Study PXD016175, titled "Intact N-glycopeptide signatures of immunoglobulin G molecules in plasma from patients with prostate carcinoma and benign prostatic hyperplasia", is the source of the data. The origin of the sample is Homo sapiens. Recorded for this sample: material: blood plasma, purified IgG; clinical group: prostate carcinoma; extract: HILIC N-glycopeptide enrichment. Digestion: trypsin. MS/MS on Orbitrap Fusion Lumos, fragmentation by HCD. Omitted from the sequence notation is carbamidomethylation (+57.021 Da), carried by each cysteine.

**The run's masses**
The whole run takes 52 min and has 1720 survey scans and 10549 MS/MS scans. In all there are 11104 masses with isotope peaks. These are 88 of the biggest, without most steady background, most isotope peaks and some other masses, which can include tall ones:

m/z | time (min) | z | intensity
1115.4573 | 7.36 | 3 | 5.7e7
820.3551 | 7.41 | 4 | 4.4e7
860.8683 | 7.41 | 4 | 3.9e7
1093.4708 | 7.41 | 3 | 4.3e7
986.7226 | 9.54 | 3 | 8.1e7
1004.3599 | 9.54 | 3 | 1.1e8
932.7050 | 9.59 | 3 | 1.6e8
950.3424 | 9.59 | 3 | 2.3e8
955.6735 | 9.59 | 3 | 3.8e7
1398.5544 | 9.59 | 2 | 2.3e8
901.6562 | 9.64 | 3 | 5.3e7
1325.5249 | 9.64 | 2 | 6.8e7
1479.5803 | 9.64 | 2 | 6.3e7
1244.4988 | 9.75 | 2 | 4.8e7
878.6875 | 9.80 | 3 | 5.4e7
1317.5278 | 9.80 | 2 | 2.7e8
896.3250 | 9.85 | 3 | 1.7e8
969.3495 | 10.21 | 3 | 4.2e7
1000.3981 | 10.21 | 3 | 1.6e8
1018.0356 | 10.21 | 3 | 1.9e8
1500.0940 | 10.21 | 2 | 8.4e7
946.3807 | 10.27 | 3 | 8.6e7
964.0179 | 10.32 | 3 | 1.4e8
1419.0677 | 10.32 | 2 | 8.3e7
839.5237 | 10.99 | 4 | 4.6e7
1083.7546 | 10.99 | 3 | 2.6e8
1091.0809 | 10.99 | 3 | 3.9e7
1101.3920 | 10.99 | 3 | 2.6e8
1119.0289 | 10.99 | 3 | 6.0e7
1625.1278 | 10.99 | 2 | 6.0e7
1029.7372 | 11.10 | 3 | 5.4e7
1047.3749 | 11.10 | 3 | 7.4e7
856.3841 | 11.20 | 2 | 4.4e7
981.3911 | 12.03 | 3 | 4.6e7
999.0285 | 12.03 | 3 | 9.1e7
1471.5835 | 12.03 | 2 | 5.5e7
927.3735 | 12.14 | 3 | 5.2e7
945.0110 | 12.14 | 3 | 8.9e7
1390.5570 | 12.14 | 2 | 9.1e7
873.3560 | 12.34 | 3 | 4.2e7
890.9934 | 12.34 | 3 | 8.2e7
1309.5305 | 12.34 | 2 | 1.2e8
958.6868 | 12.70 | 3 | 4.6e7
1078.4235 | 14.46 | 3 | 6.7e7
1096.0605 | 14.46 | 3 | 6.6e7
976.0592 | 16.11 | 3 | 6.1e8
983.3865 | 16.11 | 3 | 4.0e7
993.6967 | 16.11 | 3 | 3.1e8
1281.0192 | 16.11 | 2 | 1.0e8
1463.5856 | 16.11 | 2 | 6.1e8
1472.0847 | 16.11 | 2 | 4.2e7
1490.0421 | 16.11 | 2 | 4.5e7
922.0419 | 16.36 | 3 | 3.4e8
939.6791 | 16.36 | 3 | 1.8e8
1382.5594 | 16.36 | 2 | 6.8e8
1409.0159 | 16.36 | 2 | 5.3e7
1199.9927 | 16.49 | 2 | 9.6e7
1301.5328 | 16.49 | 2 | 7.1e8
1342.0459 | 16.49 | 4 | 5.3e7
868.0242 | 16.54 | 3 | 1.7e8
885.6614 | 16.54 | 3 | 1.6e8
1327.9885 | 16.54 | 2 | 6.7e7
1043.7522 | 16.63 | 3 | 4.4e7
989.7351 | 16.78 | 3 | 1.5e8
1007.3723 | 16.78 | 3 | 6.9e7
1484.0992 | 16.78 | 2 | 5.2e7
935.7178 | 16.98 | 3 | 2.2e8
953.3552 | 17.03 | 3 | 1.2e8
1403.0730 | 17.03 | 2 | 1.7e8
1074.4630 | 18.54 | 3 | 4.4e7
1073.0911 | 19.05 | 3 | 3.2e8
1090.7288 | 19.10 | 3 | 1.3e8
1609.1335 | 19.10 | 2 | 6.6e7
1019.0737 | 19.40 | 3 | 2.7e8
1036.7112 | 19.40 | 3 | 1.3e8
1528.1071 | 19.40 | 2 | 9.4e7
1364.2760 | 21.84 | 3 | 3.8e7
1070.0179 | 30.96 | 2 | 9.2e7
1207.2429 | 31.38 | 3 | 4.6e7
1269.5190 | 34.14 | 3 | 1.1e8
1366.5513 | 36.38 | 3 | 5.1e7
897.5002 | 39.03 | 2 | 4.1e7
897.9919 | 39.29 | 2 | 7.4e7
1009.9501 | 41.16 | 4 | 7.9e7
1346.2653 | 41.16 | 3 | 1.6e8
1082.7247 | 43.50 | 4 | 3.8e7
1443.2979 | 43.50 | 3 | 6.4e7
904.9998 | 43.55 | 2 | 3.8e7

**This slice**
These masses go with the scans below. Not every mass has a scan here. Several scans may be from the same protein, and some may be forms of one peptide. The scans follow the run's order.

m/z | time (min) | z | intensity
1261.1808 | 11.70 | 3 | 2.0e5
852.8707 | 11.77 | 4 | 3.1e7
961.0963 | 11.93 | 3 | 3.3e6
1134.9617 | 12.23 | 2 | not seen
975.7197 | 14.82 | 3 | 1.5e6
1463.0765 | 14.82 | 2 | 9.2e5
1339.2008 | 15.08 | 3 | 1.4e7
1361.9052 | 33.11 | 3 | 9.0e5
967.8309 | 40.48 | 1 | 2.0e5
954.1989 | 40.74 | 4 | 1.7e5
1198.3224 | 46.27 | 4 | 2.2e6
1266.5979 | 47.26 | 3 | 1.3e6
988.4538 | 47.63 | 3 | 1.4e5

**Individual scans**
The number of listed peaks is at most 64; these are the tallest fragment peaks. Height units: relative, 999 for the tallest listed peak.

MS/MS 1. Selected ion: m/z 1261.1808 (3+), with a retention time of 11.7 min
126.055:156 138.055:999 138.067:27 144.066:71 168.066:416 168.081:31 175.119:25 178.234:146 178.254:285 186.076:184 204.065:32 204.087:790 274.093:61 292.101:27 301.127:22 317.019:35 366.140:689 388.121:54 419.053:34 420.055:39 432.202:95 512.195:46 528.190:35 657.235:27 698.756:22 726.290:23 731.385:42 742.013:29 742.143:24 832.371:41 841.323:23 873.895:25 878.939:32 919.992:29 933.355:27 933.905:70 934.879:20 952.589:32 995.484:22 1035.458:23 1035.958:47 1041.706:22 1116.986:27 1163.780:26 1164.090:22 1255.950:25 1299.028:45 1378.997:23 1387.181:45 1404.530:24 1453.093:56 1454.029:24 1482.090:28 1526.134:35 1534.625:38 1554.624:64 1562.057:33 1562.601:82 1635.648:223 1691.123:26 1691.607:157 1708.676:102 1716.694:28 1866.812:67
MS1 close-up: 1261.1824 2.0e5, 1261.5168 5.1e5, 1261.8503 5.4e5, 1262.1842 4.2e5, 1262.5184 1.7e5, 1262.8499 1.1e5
First choice: HYTNSSQDVTVPCR, glycosylated (about 2118 Da of glycan, composition uncertain) (90%)
Peak assignments:
126.055 156 n/a
138.055 999 HexNAc fragment
138.067 27 n/a
144.066 71 HexNAc fragment
168.066 416 HexNAc-2H2O
168.081 31 y2^2
175.119 25 y1
178.234 146 n/a
178.254 285 n/a
186.076 184 HexNAc-H2O
204.065 32 n/a
204.087 790 HexNAc
274.093 61 n/a
292.101 27 n/a
301.127 22 b2
317.019 35 n/a
366.140 689 HexHexNAc
388.121 54 n/a
419.053 34 n/a
420.055 39 n/a
432.202 95 y3
512.195 46 HexHexNAcFuc
528.190 35 Hex2HexNAc
657.235 27 n/a
698.756 22 n/a
726.290 23 n/a
731.385 42 y6
742.013 29 n/a
742.143 24 n/a
832.371 41 Y0^2
841.323 23 n/a
873.895 25 n/a
878.939 32 n/a
919.992 29 n/a
933.355 27 b8
933.905 70 Y1^2
934.879 20 n/a
952.589 32 n/a
995.484 22 n/a
1035.458 23 Y2^2
1035.958 47 Y2^2 isotope
1041.706 22 n/a
1116.986 27 n/a
1163.780 26 n/a
1164.090 22 n/a
1255.950 25 n/a
1299.028 45 n/a
1378.997 23 n/a
1387.181 45 n/a
1404.530 24 n/a
1453.093 56 n/a
1454.029 24 n/a
1482.090 28 n/a
1526.134 35 n/a
1534.625 38 n/a
1554.624 64 n/a
1562.057 33 n/a
1562.601 82 n/a
1635.648 223 n/a
1691.123 26 n/a
1691.607 157 n/a
1708.676 102 n/a
1716.694 28 n/a
1866.812 67 Y1

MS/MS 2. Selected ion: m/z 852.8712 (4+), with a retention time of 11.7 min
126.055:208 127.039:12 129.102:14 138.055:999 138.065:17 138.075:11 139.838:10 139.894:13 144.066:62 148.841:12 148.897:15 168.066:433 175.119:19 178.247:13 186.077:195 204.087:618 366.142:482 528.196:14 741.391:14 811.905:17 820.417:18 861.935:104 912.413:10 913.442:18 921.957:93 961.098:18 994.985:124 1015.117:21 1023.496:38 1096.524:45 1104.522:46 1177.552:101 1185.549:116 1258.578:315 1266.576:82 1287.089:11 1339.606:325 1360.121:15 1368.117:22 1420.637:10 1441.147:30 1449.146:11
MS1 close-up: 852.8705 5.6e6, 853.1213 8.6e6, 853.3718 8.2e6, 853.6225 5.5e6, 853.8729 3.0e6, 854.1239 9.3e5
First choice: not identified

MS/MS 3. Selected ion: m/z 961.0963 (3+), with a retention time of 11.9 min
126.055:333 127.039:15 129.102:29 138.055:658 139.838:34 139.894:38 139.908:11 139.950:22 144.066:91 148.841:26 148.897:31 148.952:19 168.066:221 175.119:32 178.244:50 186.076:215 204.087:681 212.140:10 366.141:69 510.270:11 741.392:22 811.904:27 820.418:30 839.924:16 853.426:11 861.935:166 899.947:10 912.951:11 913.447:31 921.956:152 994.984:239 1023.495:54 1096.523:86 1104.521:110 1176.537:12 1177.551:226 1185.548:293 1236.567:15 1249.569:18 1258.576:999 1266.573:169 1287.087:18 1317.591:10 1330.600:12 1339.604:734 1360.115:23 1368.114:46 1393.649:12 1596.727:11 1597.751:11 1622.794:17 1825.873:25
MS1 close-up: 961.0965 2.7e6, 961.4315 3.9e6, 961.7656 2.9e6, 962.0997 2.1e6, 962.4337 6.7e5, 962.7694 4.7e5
First choice: TKPREEQFN[Glycan:HexNAc3Hex3Fuc1]STFR (90%)
Peak assignments:
126.055 333 n/a
127.039 15 n/a
129.102 29 n/a
138.055 658 HexNAc fragment
139.838 34 n/a
139.894 38 n/a
139.908 11 n/a
139.950 22 n/a
144.066 91 HexNAc fragment
148.841 26 n/a
148.897 31 n/a
148.952 19 n/a
168.066 221 HexNAc-2H2O
175.119 32 y1
178.244 50 n/a
186.076 215 HexNAc-H2O
204.087 681 HexNAc
212.140 10 b2-18
366.141 69 HexHexNAc
510.270 11 y4
741.392 22 b6
811.904 27 n/a
820.418 30 Y0^2
839.924 16 n/a
853.426 11 n/a
861.935 166 n/a
899.947 10 n/a
912.951 11 n/a
913.447 31 n/a
921.956 152 Y1^2
994.984 239 Y1+Fuc^2
1023.495 54 Y2^2
1096.523 86 Y2+Fuc^2
1104.521 110 Y3^2
1176.537 12 n/a
1177.551 226 n/a
1185.548 293 Y4^2
1236.567 15 n/a
1249.569 18 n/a
1258.576 999 n/a
1266.573 169 Y5^2
1287.087 18 n/a
1317.591 10 n/a
1330.600 12 n/a
1339.604 734 n/a
1360.115 23 n/a
1368.114 46 n/a
1393.649 12 y11-17
1596.727 11 n/a
1597.751 11 n/a
1622.794 17 n/a
1825.873 25 n/a

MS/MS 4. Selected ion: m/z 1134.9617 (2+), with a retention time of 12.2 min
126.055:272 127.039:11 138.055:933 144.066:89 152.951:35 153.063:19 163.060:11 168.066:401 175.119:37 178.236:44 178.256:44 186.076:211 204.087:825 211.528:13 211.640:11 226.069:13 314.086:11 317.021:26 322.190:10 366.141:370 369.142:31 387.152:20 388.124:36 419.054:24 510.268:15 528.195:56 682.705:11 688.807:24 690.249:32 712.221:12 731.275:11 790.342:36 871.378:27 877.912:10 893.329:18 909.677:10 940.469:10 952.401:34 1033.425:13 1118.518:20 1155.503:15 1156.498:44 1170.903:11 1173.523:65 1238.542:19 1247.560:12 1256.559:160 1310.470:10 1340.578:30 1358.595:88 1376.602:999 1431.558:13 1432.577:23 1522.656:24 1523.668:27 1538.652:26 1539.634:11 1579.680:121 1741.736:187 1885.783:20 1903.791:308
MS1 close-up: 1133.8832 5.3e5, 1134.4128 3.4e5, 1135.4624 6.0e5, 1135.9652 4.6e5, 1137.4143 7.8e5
First choice: EEQYNSTFR carrying about 1095 Da of N-glycan of unsettled composition (90%)
Peak assignments:
126.055 272 n/a
127.039 11 n/a
138.055 933 HexNAc fragment
144.066 89 HexNAc fragment
152.951 35 n/a
153.063 19 n/a
163.060 11 n/a
168.066 401 HexNAc-2H2O
175.119 37 y1
178.236 44 n/a
178.256 44 n/a
186.076 211 HexNAc-H2O
204.087 825 HexNAc
211.528 13 n/a
211.640 11 n/a
226.069 13 n/a
314.086 11 n/a
317.021 26 n/a
322.190 10 y2
366.141 370 HexHexNAc
369.142 31 b3-18
387.152 20 b3
388.124 36 n/a
419.054 24 n/a
510.268 15 y4
528.195 56 Hex2HexNAc
682.705 11 n/a
688.807 24 Y1^2
690.249 32 n/a
712.221 12 n/a
731.275 11 n/a
790.342 36 Y2^2
871.378 27 Y3^2
877.912 10 n/a
893.329 18 n/a
909.677 10 n/a
940.469 10 n/a
952.401 34 Y4^2
1033.425 13 Y5^2
1118.518 20 n/a
1155.503 15 n/a
1156.498 44 n/a
1170.903 11 n/a
1173.523 65 Y0
1238.542 19 n/a
1247.560 12 n/a
1256.559 160 n/a
1310.470 10 n/a
1340.578 30 n/a
1358.595 88 n/a
1376.602 999 Y1
1431.558 13 n/a
1432.577 23 n/a
1522.656 24 n/a
1523.668 27 n/a
1538.652 26 n/a
1539.634 11 n/a
1579.680 121 Y2
1741.736 187 Y3
1885.783 20 n/a
1903.791 308 Y4

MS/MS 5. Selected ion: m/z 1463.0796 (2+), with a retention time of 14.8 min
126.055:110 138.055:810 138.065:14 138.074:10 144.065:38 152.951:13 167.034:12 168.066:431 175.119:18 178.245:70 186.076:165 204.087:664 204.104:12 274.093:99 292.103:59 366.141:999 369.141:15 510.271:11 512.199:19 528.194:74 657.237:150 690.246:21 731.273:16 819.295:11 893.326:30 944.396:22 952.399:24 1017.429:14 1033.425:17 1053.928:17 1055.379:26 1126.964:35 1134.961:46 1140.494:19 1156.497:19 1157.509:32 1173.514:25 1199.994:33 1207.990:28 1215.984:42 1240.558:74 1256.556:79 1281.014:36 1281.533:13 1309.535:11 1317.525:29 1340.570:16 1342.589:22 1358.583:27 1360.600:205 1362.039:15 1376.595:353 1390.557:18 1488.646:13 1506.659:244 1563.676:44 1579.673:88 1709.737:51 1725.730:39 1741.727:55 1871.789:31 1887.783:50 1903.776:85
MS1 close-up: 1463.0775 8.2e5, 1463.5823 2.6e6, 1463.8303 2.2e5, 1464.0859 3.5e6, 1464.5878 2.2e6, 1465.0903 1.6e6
First choice: EEQYNSTFR with an N-glycan of about 1752 Da, composition not settled (90%)
Peak assignments:
126.055 110 n/a
138.055 810 HexNAc fragment
138.065 14 n/a
138.074 10 n/a
144.065 38 HexNAc fragment
152.951 13 n/a
167.034 12 n/a
168.066 431 HexNAc-2H2O
175.119 18 y1
178.245 70 n/a
186.076 165 HexNAc-H2O
204.087 664 HexNAc
204.104 12 n/a
274.093 99 NeuAc-H2O
292.103 59 NeuAc
366.141 999 HexHexNAc
369.141 15 b3-18
510.271 11 y4
512.199 19 n/a
528.194 74 Hex2HexNAc
657.237 150 HexHexNAcNeuAc
690.246 21 n/a
731.273 16 n/a
819.295 11 n/a
893.326 30 n/a
944.396 22 n/a
952.399 24 Y4^2
1017.429 14 n/a
1033.425 17 Y5^2
1053.928 17 n/a
1055.379 26 n/a
1126.964 35 n/a
1134.961 46 n/a
1140.494 19 n/a
1156.497 19 n/a
1157.509 32 n/a
1173.514 25 Y0
1199.994 33 n/a
1207.990 28 n/a
1215.984 42 n/a
1240.558 74 n/a
1256.556 79 n/a
1281.014 36 n/a
1281.533 13 n/a
1309.535 11 n/a
1317.525 29 n/a
1340.570 16 n/a
1342.589 22 n/a
1358.583 27 n/a
1360.600 205 n/a
1362.039 15 n/a
1376.595 353 Y1
1390.557 18 n/a
1488.646 13 n/a
1506.659 244 n/a
1563.676 44 n/a
1579.673 88 Y2
1709.737 51 n/a
1725.730 39 n/a
1741.727 55 Y3
1871.789 31 n/a
1887.783 50 n/a
1903.776 85 Y4

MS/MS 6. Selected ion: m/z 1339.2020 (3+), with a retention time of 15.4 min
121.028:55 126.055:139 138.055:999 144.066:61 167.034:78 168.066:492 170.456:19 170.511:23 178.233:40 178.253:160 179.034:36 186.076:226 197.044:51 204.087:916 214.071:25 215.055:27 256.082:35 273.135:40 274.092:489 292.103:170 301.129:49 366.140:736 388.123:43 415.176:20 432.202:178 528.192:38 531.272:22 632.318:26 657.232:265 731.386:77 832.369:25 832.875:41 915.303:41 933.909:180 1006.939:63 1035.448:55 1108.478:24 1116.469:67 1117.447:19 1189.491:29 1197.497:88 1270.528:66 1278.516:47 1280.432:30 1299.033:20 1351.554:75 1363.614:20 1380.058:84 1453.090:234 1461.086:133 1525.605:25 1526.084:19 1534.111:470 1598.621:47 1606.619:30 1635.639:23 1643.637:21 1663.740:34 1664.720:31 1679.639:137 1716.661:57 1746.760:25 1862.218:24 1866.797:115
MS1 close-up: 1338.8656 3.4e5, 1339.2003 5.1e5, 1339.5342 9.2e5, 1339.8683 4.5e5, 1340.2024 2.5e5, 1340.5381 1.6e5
First choice: HYTN[Glycan:HexNAc4Hex5Fuc1NeuAc2]SSQDVTVPCR picked at isotope +1 (90%)
Peak assignments:
121.028 55 n/a
126.055 139 n/a
138.055 999 HexNAc fragment
144.066 61 HexNAc fragment
167.034 78 n/a
168.066 492 HexNAc-2H2O
170.456 19 n/a
170.511 23 n/a
178.233 40 n/a
178.253 160 n/a
179.034 36 n/a
186.076 226 HexNAc-H2O
197.044 51 n/a
204.087 916 HexNAc
214.071 25 n/a
215.055 27 n/a
256.082 35 n/a
273.135 40 a2
274.092 489 NeuAc-H2O
292.103 170 NeuAc
301.129 49 b2
366.140 736 HexHexNAc
388.123 43 n/a
415.176 20 y3-17
432.202 178 y3
528.192 38 Hex2HexNAc
531.272 22 y4
632.318 26 y5
657.232 265 HexHexNAcNeuAc
731.386 77 y6
832.369 25 n/a
832.875 41 n/a
915.303 41 n/a
933.909 180 Y1^2
1006.939 63 Y1+Fuc^2
1035.448 55 Y2^2
1108.478 24 Y2+Fuc^2
1116.469 67 n/a
1117.447 19 n/a
1189.491 29 n/a
1197.497 88 n/a
1270.528 66 n/a
1278.516 47 n/a
1280.432 30 n/a
1299.033 20 n/a
1351.554 75 n/a
1363.614 20 n/a
1380.058 84 n/a
1453.090 234 n/a
1461.086 133 n/a
1525.605 25 n/a
1526.084 19 n/a
1534.111 470 n/a
1598.621 47 n/a
1606.619 30 n/a
1635.639 23 n/a
1643.637 21 n/a
1663.740 34 Y0
1664.720 31 n/a
1679.639 137 n/a
1716.661 57 n/a
1746.760 25 n/a
1862.218 24 n/a
1866.797 115 n/a

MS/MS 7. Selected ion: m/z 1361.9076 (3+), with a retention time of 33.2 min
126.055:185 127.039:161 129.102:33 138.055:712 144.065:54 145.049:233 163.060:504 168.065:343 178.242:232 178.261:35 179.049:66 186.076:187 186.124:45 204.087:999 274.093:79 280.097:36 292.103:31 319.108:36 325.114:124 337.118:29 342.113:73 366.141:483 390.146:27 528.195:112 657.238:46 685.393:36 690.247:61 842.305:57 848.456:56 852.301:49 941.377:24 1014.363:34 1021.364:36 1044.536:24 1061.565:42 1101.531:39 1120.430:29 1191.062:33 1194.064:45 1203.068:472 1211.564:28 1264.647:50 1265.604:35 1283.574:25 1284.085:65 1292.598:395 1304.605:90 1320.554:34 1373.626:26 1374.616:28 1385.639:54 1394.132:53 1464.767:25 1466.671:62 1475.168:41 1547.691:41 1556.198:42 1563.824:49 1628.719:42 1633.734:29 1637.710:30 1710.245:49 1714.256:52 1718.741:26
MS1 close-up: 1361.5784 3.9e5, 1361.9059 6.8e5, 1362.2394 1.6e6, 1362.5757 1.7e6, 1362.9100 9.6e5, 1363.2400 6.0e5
First choice: STGKPTLYNVSLVM[Oxidation]SDTAGTCY plus an N-glycan near 1703 Da; its composition is open (90%)
Peak assignments:
126.055 185 n/a
127.039 161 n/a
129.102 33 n/a
138.055 712 HexNAc fragment
144.065 54 HexNAc fragment
145.049 233 n/a
163.060 504 n/a
168.065 343 HexNAc-2H2O
178.242 232 n/a
178.261 35 n/a
179.049 66 n/a
186.076 187 HexNAc-H2O
186.124 45 int GK
204.087 999 HexNAc
274.093 79 n/a
280.097 36 n/a
292.103 31 n/a
319.108 36 int GTC
325.114 124 n/a
337.118 29 n/a
342.113 73 y2
366.141 483 HexHexNAc
390.146 27 int AGTC
528.195 112 Hex2HexNAc
657.238 46 n/a
685.393 36 b7
690.247 61 n/a
842.305 57 n/a
848.456 56 b8
852.301 49 n/a
941.377 24 n/a
1014.363 34 n/a
1021.364 36 y9
1044.536 24 b10-17
1061.565 42 b10
1101.531 39 n/a
1120.430 29 y10
1191.062 33 Y0^2
1194.064 45 n/a
1203.068 472 n/a
1211.564 28 n/a
1264.647 50 n/a
1265.604 35 n/a
1283.574 25 n/a
1284.085 65 n/a
1292.598 395 Y1^2
1304.605 90 n/a
1320.554 34 y12
1373.626 26 n/a
1374.616 28 n/a
1385.639 54 n/a
1394.132 53 Y2^2
1464.767 25 n/a
1466.671 62 n/a
1475.168 41 Y3^2
1547.691 41 n/a
1556.198 42 Y4^2
1563.824 49 n/a
1628.719 42 n/a
1633.734 29 n/a
1637.710 30 n/a
1710.245 49 n/a
1714.256 52 n/a
1718.741 26 n/a

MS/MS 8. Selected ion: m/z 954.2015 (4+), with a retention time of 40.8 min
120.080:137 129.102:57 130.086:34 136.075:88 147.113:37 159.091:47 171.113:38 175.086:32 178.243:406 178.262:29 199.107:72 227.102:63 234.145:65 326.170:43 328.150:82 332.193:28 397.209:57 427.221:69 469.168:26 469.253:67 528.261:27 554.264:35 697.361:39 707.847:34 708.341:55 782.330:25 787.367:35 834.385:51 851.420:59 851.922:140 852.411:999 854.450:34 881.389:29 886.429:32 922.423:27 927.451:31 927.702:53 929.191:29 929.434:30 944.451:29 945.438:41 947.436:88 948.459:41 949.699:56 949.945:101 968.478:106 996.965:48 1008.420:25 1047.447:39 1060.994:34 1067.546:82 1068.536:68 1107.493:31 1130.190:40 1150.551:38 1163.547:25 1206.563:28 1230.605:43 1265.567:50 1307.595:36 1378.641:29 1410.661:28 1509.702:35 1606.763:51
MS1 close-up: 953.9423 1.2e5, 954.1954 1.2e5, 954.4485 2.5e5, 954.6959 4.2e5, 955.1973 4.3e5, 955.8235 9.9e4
First choice: TPEVTCVVVDVSHEDPEVQ[Deamidated]FKWYVDGVEVHNAK picked at isotope +1 (90%)
Peak assignments:
120.080 137 imm F
129.102 57 y1-18
130.086 34 y1-17
136.075 88 imm Y
147.113 37 y1
159.091 47 imm W
171.113 38 a2
175.086 32 n/a
178.243 406 n/a
178.262 29 n/a
199.107 72 b2
227.102 63 n/a
234.145 65 n/a
326.170 43 int PEV
328.150 82 b3
332.193 28 y3
397.209 57 n/a
427.221 69 b4
469.168 26 int SHED
469.253 67 y4
528.261 27 b5
554.264 35 n/a
697.361 39 y6
707.847 34 n/a
708.341 55 n/a
782.330 25 n/a
787.367 35 b7
834.385 51 b15^2
851.420 59 n/a
851.922 140 n/a
852.411 999 n/a
854.450 34 n/a
881.389 29 n/a
886.429 32 b8
922.423 27 n/a
927.451 31 n/a
927.702 53 n/a
929.191 29 n/a
929.434 30 n/a
944.451 29 n/a
945.438 41 n/a
947.436 88 b17^2
948.459 41 n/a
949.699 56 p-17^4
949.945 101 p-17^4 isotope
968.478 106 y9
996.965 48 b18^2
1008.420 25 n/a
1047.447 39 n/a
1060.994 34 n/a
1067.546 82 y10
1068.536 68 n/a
1107.493 31 n/a
1130.190 40 n/a
1150.551 38 n/a
1163.547 25 n/a
1206.563 28 n/a
1230.605 43 y11
1265.567 50 n/a
1307.595 36 y22^2
1378.641 29 n/a
1410.661 28 n/a
1509.702 35 n/a
1606.763 51 n/a

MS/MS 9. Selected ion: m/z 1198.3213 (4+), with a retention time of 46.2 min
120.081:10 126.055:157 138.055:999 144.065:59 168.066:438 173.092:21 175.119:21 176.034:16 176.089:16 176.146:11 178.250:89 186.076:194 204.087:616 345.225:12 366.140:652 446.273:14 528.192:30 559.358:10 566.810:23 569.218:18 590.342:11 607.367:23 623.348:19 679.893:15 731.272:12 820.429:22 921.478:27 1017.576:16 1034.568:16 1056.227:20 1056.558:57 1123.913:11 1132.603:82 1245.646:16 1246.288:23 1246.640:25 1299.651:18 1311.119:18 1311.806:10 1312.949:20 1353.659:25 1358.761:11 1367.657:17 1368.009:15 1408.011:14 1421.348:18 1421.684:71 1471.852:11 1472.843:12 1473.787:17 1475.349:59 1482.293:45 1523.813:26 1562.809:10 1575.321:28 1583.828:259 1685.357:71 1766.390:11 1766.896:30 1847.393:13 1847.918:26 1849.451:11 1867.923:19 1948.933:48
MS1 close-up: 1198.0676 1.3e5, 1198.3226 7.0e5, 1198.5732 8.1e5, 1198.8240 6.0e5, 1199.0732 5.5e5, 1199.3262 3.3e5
First choice: LSLHRPALEDLLLGSEAN[Glycan:HexNAc5Hex5]LTCTLTGLR picked at isotope +1 (90%)
Peak assignments:
120.081 10 n/a
126.055 157 n/a
138.055 999 HexNAc fragment
144.065 59 HexNAc fragment
168.066 438 HexNAc-2H2O
173.092 21 n/a
175.119 21 y1
176.034 16 n/a
176.089 16 n/a
176.146 11 n/a
178.250 89 n/a
186.076 194 HexNAc-H2O
204.087 616 HexNAc
345.225 12 y3
366.140 652 HexHexNAc
446.273 14 y4
528.192 30 Hex2HexNAc
559.358 10 y5
566.810 23 b10^2
569.218 18 n/a
590.342 11 b5-17
607.367 23 b5
623.348 19 b11^2
679.893 15 b12^2
731.272 12 n/a
820.429 22 y7
921.478 27 y8
1017.576 16 b9
1034.568 16 y9
1056.227 20 Y1^3
1056.558 57 Y1^3 isotope
1123.913 11 Y2^3
1132.603 82 b10
1245.646 16 n/a
1246.288 23 n/a
1246.640 25 n/a
1299.651 18 n/a
1311.119 18 n/a
1311.806 10 n/a
1312.949 20 n/a
1353.659 25 n/a
1358.761 11 b12
1367.657 17 n/a
1368.009 15 n/a
1408.011 14 n/a
1421.348 18 n/a
1421.684 71 n/a
1471.852 11 b13
1472.843 12 b13 isotope
1473.787 17 n/a
1475.349 59 n/a
1482.293 45 Y0^2
1523.813 26 n/a
1562.809 10 n/a
1575.321 28 n/a
1583.828 259 Y1^2
1685.357 71 Y2^2
1766.390 11 Y3^2
1766.896 30 Y3^2 isotope
1847.393 13 n/a
1847.918 26 n/a
1849.451 11 n/a
1867.923 19 n/a
1948.933 48 n/a

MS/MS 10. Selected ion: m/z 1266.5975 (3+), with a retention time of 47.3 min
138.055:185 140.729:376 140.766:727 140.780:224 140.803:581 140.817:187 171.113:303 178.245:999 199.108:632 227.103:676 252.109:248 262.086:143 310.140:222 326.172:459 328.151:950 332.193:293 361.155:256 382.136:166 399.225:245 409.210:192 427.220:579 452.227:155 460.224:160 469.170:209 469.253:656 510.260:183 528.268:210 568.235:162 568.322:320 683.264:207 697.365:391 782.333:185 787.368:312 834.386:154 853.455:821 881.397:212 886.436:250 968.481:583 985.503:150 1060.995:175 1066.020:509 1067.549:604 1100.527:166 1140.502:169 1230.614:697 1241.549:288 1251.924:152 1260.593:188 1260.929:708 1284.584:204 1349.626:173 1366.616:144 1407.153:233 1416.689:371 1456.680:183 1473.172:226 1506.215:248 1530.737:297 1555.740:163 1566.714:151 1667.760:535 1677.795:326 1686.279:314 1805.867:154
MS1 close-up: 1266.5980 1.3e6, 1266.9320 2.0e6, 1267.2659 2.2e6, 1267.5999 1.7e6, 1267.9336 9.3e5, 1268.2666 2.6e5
First choice: TPEVTCVVVDVSHEDPEVQFNWYVDGVEVHNAK (99%)
Peak assignments:
138.055 185 n/a
140.729 376 n/a
140.766 727 n/a
140.780 224 n/a
140.803 581 n/a
140.817 187 n/a
171.113 303 a2
178.245 999 n/a
199.108 632 b2
227.103 676 int PE
252.109 248 int HN
262.086 143 int TC
310.140 222 b3-18
326.172 459 int PEV
328.151 950 b3
332.193 293 y3
361.155 256 int VTC
382.136 166 int HED
399.225 245 a4
409.210 192 b4-18
427.220 579 b4
452.227 155 y4-17
460.224 160 int VTCV
469.170 209 int SHED
469.253 656 y4
510.260 183 b5-18
528.268 210 b5
568.235 162 n/a
568.322 320 y5
683.264 207 n/a
697.365 391 y6
782.333 185 n/a
787.368 312 b7
834.386 154 b15^2
853.455 821 y8
881.397 212 n/a
886.436 250 b8
968.481 583 y9
985.503 150 b9
1060.995 175 b19^2
1066.020 509 y18^2
1067.549 604 y10
1100.527 166 b10
1140.502 169 n/a
1230.614 697 y11
1241.549 288 n/a
1251.924 152 n/a
1260.593 188 p-18^3
1260.929 708 p-17^3
1284.584 204 b22^2
1349.626 173 y23^2
1366.616 144 n/a
1407.153 233 y24^2
1416.689 371 y12
1456.680 183 y25^2
1473.172 226 b25^2
1506.215 248 y26^2
1530.737 297 y13
1555.740 163 y27^2
1566.714 151 n/a
1667.760 535 b15
1677.795 326 y14
1686.279 314 y29^2
1805.867 154 y15

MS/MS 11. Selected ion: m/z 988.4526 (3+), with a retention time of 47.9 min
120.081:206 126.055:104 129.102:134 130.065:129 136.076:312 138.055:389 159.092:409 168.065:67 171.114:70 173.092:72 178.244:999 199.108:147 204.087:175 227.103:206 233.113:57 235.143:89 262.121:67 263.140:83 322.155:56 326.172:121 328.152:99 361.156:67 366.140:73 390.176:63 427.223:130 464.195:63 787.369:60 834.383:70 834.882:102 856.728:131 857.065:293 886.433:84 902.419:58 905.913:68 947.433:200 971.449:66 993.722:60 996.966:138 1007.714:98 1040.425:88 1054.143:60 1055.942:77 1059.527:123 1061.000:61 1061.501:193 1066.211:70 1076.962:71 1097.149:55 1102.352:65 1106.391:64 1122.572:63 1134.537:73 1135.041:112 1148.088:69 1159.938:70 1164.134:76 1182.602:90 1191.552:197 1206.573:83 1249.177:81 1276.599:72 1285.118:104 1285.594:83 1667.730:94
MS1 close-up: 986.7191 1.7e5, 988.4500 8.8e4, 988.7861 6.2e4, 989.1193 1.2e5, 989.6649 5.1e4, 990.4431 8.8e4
Relative to scan 10, the neutral mass is about 834.43 Da lighter. Shared peaks include that scan's b2, b3, b4, b7, b8, b15^2 and b19^2. Moved by the same mass: that scan's y10 to 233.113 (y2 here).
First choice: TPEVTCVVVDVSHEDPEVQFNWYVD (99%)
Peak assignments:
120.081 206 imm F
126.055 104 n/a
129.102 134 n/a
130.065 129 n/a
136.076 312 imm Y
138.055 389 n/a
159.092 409 imm W
168.065 67 n/a
171.114 70 a2
173.092 72 n/a
178.244 999 n/a
199.108 147 b2
204.087 175 n/a
227.103 206 n/a
233.113 57 y2
235.143 89 n/a
262.121 67 n/a
263.140 83 n/a
322.155 56 n/a
326.172 121 int PEV
328.152 99 b3
361.156 67 int VTC
366.140 73 n/a
390.176 63 int QFN
427.223 130 b4
464.195 63 int NWY
787.369 60 b7
834.383 70 b15^2
834.882 102 b15^2 isotope
856.728 131 n/a
857.065 293 n/a
886.433 84 b8
902.419 58 n/a
905.913 68 n/a
947.433 200 b17^2
971.449 66 n/a
993.722 60 n/a
996.966 138 b18^2
1007.714 98 n/a
1040.425 88 n/a
1054.143 60 n/a
1055.942 77 n/a
1059.527 123 n/a
1061.000 61 b19^2
1061.501 193 n/a
1066.211 70 n/a
1076.962 71 n/a
1097.149 55 n/a
1102.352 65 n/a
1106.391 64 n/a
1122.572 63 n/a
1134.537 73 b20^2
1135.041 112 b20^2 isotope
1148.088 69 n/a
1159.938 70 n/a
1164.134 76 n/a
1182.602 90 n/a
1191.552 197 b21^2
1206.573 83 n/a
1249.177 81 n/a
1276.599 72 n/a
1285.118 104 n/a
1285.594 83 n/a
1667.730 94 n/a

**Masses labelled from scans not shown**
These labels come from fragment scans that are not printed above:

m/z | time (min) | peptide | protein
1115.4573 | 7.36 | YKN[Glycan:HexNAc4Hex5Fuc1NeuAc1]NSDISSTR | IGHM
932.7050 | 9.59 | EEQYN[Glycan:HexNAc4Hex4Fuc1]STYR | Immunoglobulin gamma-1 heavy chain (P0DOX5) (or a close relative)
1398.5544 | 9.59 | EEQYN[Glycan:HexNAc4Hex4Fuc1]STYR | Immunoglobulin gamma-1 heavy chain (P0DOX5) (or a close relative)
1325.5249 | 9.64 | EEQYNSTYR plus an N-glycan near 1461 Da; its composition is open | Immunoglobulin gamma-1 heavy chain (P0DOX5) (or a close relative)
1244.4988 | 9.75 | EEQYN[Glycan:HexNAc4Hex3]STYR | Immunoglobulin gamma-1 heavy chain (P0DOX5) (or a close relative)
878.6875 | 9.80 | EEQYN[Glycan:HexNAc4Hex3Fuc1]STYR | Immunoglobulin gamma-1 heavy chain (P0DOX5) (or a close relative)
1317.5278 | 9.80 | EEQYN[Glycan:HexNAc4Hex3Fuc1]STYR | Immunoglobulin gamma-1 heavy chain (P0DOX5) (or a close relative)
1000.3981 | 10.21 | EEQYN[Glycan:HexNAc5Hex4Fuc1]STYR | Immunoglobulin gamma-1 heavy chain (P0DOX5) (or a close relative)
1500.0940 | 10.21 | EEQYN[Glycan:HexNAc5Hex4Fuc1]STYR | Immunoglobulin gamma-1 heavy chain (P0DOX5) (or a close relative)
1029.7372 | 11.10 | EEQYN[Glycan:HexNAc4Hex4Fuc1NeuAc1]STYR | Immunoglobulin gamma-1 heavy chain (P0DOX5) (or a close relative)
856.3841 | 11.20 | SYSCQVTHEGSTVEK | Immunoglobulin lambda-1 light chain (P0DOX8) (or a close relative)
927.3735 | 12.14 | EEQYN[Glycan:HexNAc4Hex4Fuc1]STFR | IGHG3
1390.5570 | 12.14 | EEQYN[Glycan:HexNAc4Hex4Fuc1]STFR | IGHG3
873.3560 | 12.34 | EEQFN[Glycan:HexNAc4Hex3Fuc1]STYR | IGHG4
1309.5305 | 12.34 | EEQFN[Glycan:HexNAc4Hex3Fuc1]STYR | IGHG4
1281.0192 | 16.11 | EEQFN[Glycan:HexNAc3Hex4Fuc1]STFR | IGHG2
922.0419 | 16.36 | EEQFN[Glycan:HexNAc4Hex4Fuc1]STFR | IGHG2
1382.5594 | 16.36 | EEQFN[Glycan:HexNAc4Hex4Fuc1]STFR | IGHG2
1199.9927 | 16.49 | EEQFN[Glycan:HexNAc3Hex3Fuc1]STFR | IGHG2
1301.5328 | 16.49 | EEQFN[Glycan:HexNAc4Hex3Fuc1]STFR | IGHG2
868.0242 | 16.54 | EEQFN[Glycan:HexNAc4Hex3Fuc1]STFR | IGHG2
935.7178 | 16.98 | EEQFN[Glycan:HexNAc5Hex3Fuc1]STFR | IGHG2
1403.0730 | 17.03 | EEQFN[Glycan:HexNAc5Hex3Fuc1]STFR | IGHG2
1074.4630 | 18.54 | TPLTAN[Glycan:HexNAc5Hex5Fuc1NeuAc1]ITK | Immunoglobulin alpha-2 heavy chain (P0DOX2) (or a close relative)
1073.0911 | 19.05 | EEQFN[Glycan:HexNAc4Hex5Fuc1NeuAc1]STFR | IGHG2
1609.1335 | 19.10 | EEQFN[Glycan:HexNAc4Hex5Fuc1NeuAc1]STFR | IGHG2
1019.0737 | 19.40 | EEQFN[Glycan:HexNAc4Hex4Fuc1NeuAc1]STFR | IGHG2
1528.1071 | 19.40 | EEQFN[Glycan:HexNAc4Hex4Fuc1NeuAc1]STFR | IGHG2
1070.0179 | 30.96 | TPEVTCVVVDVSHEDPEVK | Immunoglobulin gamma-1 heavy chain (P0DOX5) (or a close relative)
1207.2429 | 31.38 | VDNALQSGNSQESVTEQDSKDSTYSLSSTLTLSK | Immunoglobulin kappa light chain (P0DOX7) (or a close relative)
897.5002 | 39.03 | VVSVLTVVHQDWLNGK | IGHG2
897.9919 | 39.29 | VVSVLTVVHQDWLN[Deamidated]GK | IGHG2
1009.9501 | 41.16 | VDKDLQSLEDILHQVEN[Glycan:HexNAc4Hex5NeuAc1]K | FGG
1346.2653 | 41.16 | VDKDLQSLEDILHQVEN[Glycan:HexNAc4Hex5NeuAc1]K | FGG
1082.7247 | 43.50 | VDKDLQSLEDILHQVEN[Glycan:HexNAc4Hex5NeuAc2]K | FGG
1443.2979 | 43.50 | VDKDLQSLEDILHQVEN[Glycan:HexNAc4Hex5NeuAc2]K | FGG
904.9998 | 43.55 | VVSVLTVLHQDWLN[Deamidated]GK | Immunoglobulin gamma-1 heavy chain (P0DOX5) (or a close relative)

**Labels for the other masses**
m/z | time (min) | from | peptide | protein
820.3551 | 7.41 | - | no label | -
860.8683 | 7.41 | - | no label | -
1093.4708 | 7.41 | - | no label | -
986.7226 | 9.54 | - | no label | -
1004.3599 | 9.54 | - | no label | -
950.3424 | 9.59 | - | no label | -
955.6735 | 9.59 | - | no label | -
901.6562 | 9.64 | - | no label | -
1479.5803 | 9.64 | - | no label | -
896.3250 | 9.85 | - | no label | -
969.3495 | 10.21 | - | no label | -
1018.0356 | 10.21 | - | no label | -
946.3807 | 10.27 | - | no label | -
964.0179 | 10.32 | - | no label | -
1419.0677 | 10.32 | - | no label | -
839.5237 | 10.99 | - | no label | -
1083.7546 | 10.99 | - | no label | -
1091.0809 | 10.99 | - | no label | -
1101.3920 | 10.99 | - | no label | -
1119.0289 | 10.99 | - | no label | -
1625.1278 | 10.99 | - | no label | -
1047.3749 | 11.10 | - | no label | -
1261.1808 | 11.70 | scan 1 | HYTNSSQDVTVPCR plus an N-glycan near 2118 Da; its composition is open | Immunoglobulin alpha-2 heavy chain (P0DOX2) (or a close relative)
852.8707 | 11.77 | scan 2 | no label | -
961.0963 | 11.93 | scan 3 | TKPREEQFN[Glycan:HexNAc3Hex3Fuc1]STFR | IGHG2
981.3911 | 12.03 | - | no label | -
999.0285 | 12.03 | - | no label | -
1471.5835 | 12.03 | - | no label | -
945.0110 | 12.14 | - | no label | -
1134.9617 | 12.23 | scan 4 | EEQYNSTFR, glycosylated (about 1095 Da of glycan, composition uncertain) | IGHG3
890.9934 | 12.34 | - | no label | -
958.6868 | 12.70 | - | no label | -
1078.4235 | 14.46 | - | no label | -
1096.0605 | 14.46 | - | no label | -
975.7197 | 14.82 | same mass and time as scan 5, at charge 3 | EEQYNSTFR, glycosylated (about 1752 Da of glycan, composition uncertain) | IGHG3
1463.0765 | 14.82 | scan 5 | EEQYNSTFR carrying about 1752 Da of N-glycan of unsettled composition | IGHG3
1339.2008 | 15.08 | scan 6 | HYTN[Glycan:HexNAc4Hex5Fuc1NeuAc2]SSQDVTVPCR picked at isotope +1 | Immunoglobulin alpha-2 heavy chain (P0DOX2) (or a close relative)
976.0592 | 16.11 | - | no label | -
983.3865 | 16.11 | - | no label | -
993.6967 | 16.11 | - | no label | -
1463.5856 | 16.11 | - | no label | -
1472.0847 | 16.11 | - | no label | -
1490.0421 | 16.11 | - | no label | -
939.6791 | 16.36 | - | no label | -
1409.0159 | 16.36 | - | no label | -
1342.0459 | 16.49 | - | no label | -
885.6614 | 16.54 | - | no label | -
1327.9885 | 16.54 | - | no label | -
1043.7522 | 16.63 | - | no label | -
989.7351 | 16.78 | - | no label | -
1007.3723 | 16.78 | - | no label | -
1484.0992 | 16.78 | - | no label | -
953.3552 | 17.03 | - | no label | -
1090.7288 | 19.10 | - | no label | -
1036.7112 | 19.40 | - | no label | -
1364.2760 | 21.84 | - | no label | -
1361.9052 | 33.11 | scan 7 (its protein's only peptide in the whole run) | STGKPTLYNVSLVM[Oxidation]SDTAGTCY carrying about 1703 Da of N-glycan of unsettled composition | Immunoglobulin mu heavy chain (P0DOX6) (rests on one peptide)
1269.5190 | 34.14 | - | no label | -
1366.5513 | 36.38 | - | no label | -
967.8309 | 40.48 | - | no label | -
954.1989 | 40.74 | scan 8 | TPEVTCVVVDVSHEDPEVQ[Deamidated]FKWYVDGVEVHNAK picked at isotope +1 | IGHG3
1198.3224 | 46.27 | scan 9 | LSLHRPALEDLLLGSEAN[Glycan:HexNAc5Hex5]LTCTLTGLR picked at isotope +1 | Immunoglobulin alpha-2 heavy chain (P0DOX2) (or a close relative)
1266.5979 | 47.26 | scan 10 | TPEVTCVVVDVSHEDPEVQFNWYVDGVEVHNAK | IGHG2
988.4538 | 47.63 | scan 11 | TPEVTCVVVDVSHEDPEVQFNWYVD | IGHG2

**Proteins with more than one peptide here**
- Scans 1, 6 and 9: 2 peptides of Immunoglobulin alpha-2 heavy chain (P0DOX2). These scans cover residues 204-217 and 229-255 of its 455 residues. Each could also come from a close relative.
- Scans 3, 10 and 11: 3 peptides of Immunoglobulin heavy constant gamma 2 (IGHG2, P01859). These scans cover residues 135-180 of its 395 residues.
- Scans 4, 5 and 8: 2 peptides of Immunoglobulin heavy constant gamma 3 (IGHG3, P01860). These scans cover residues 186-218 and 223-231 of its 446 residues.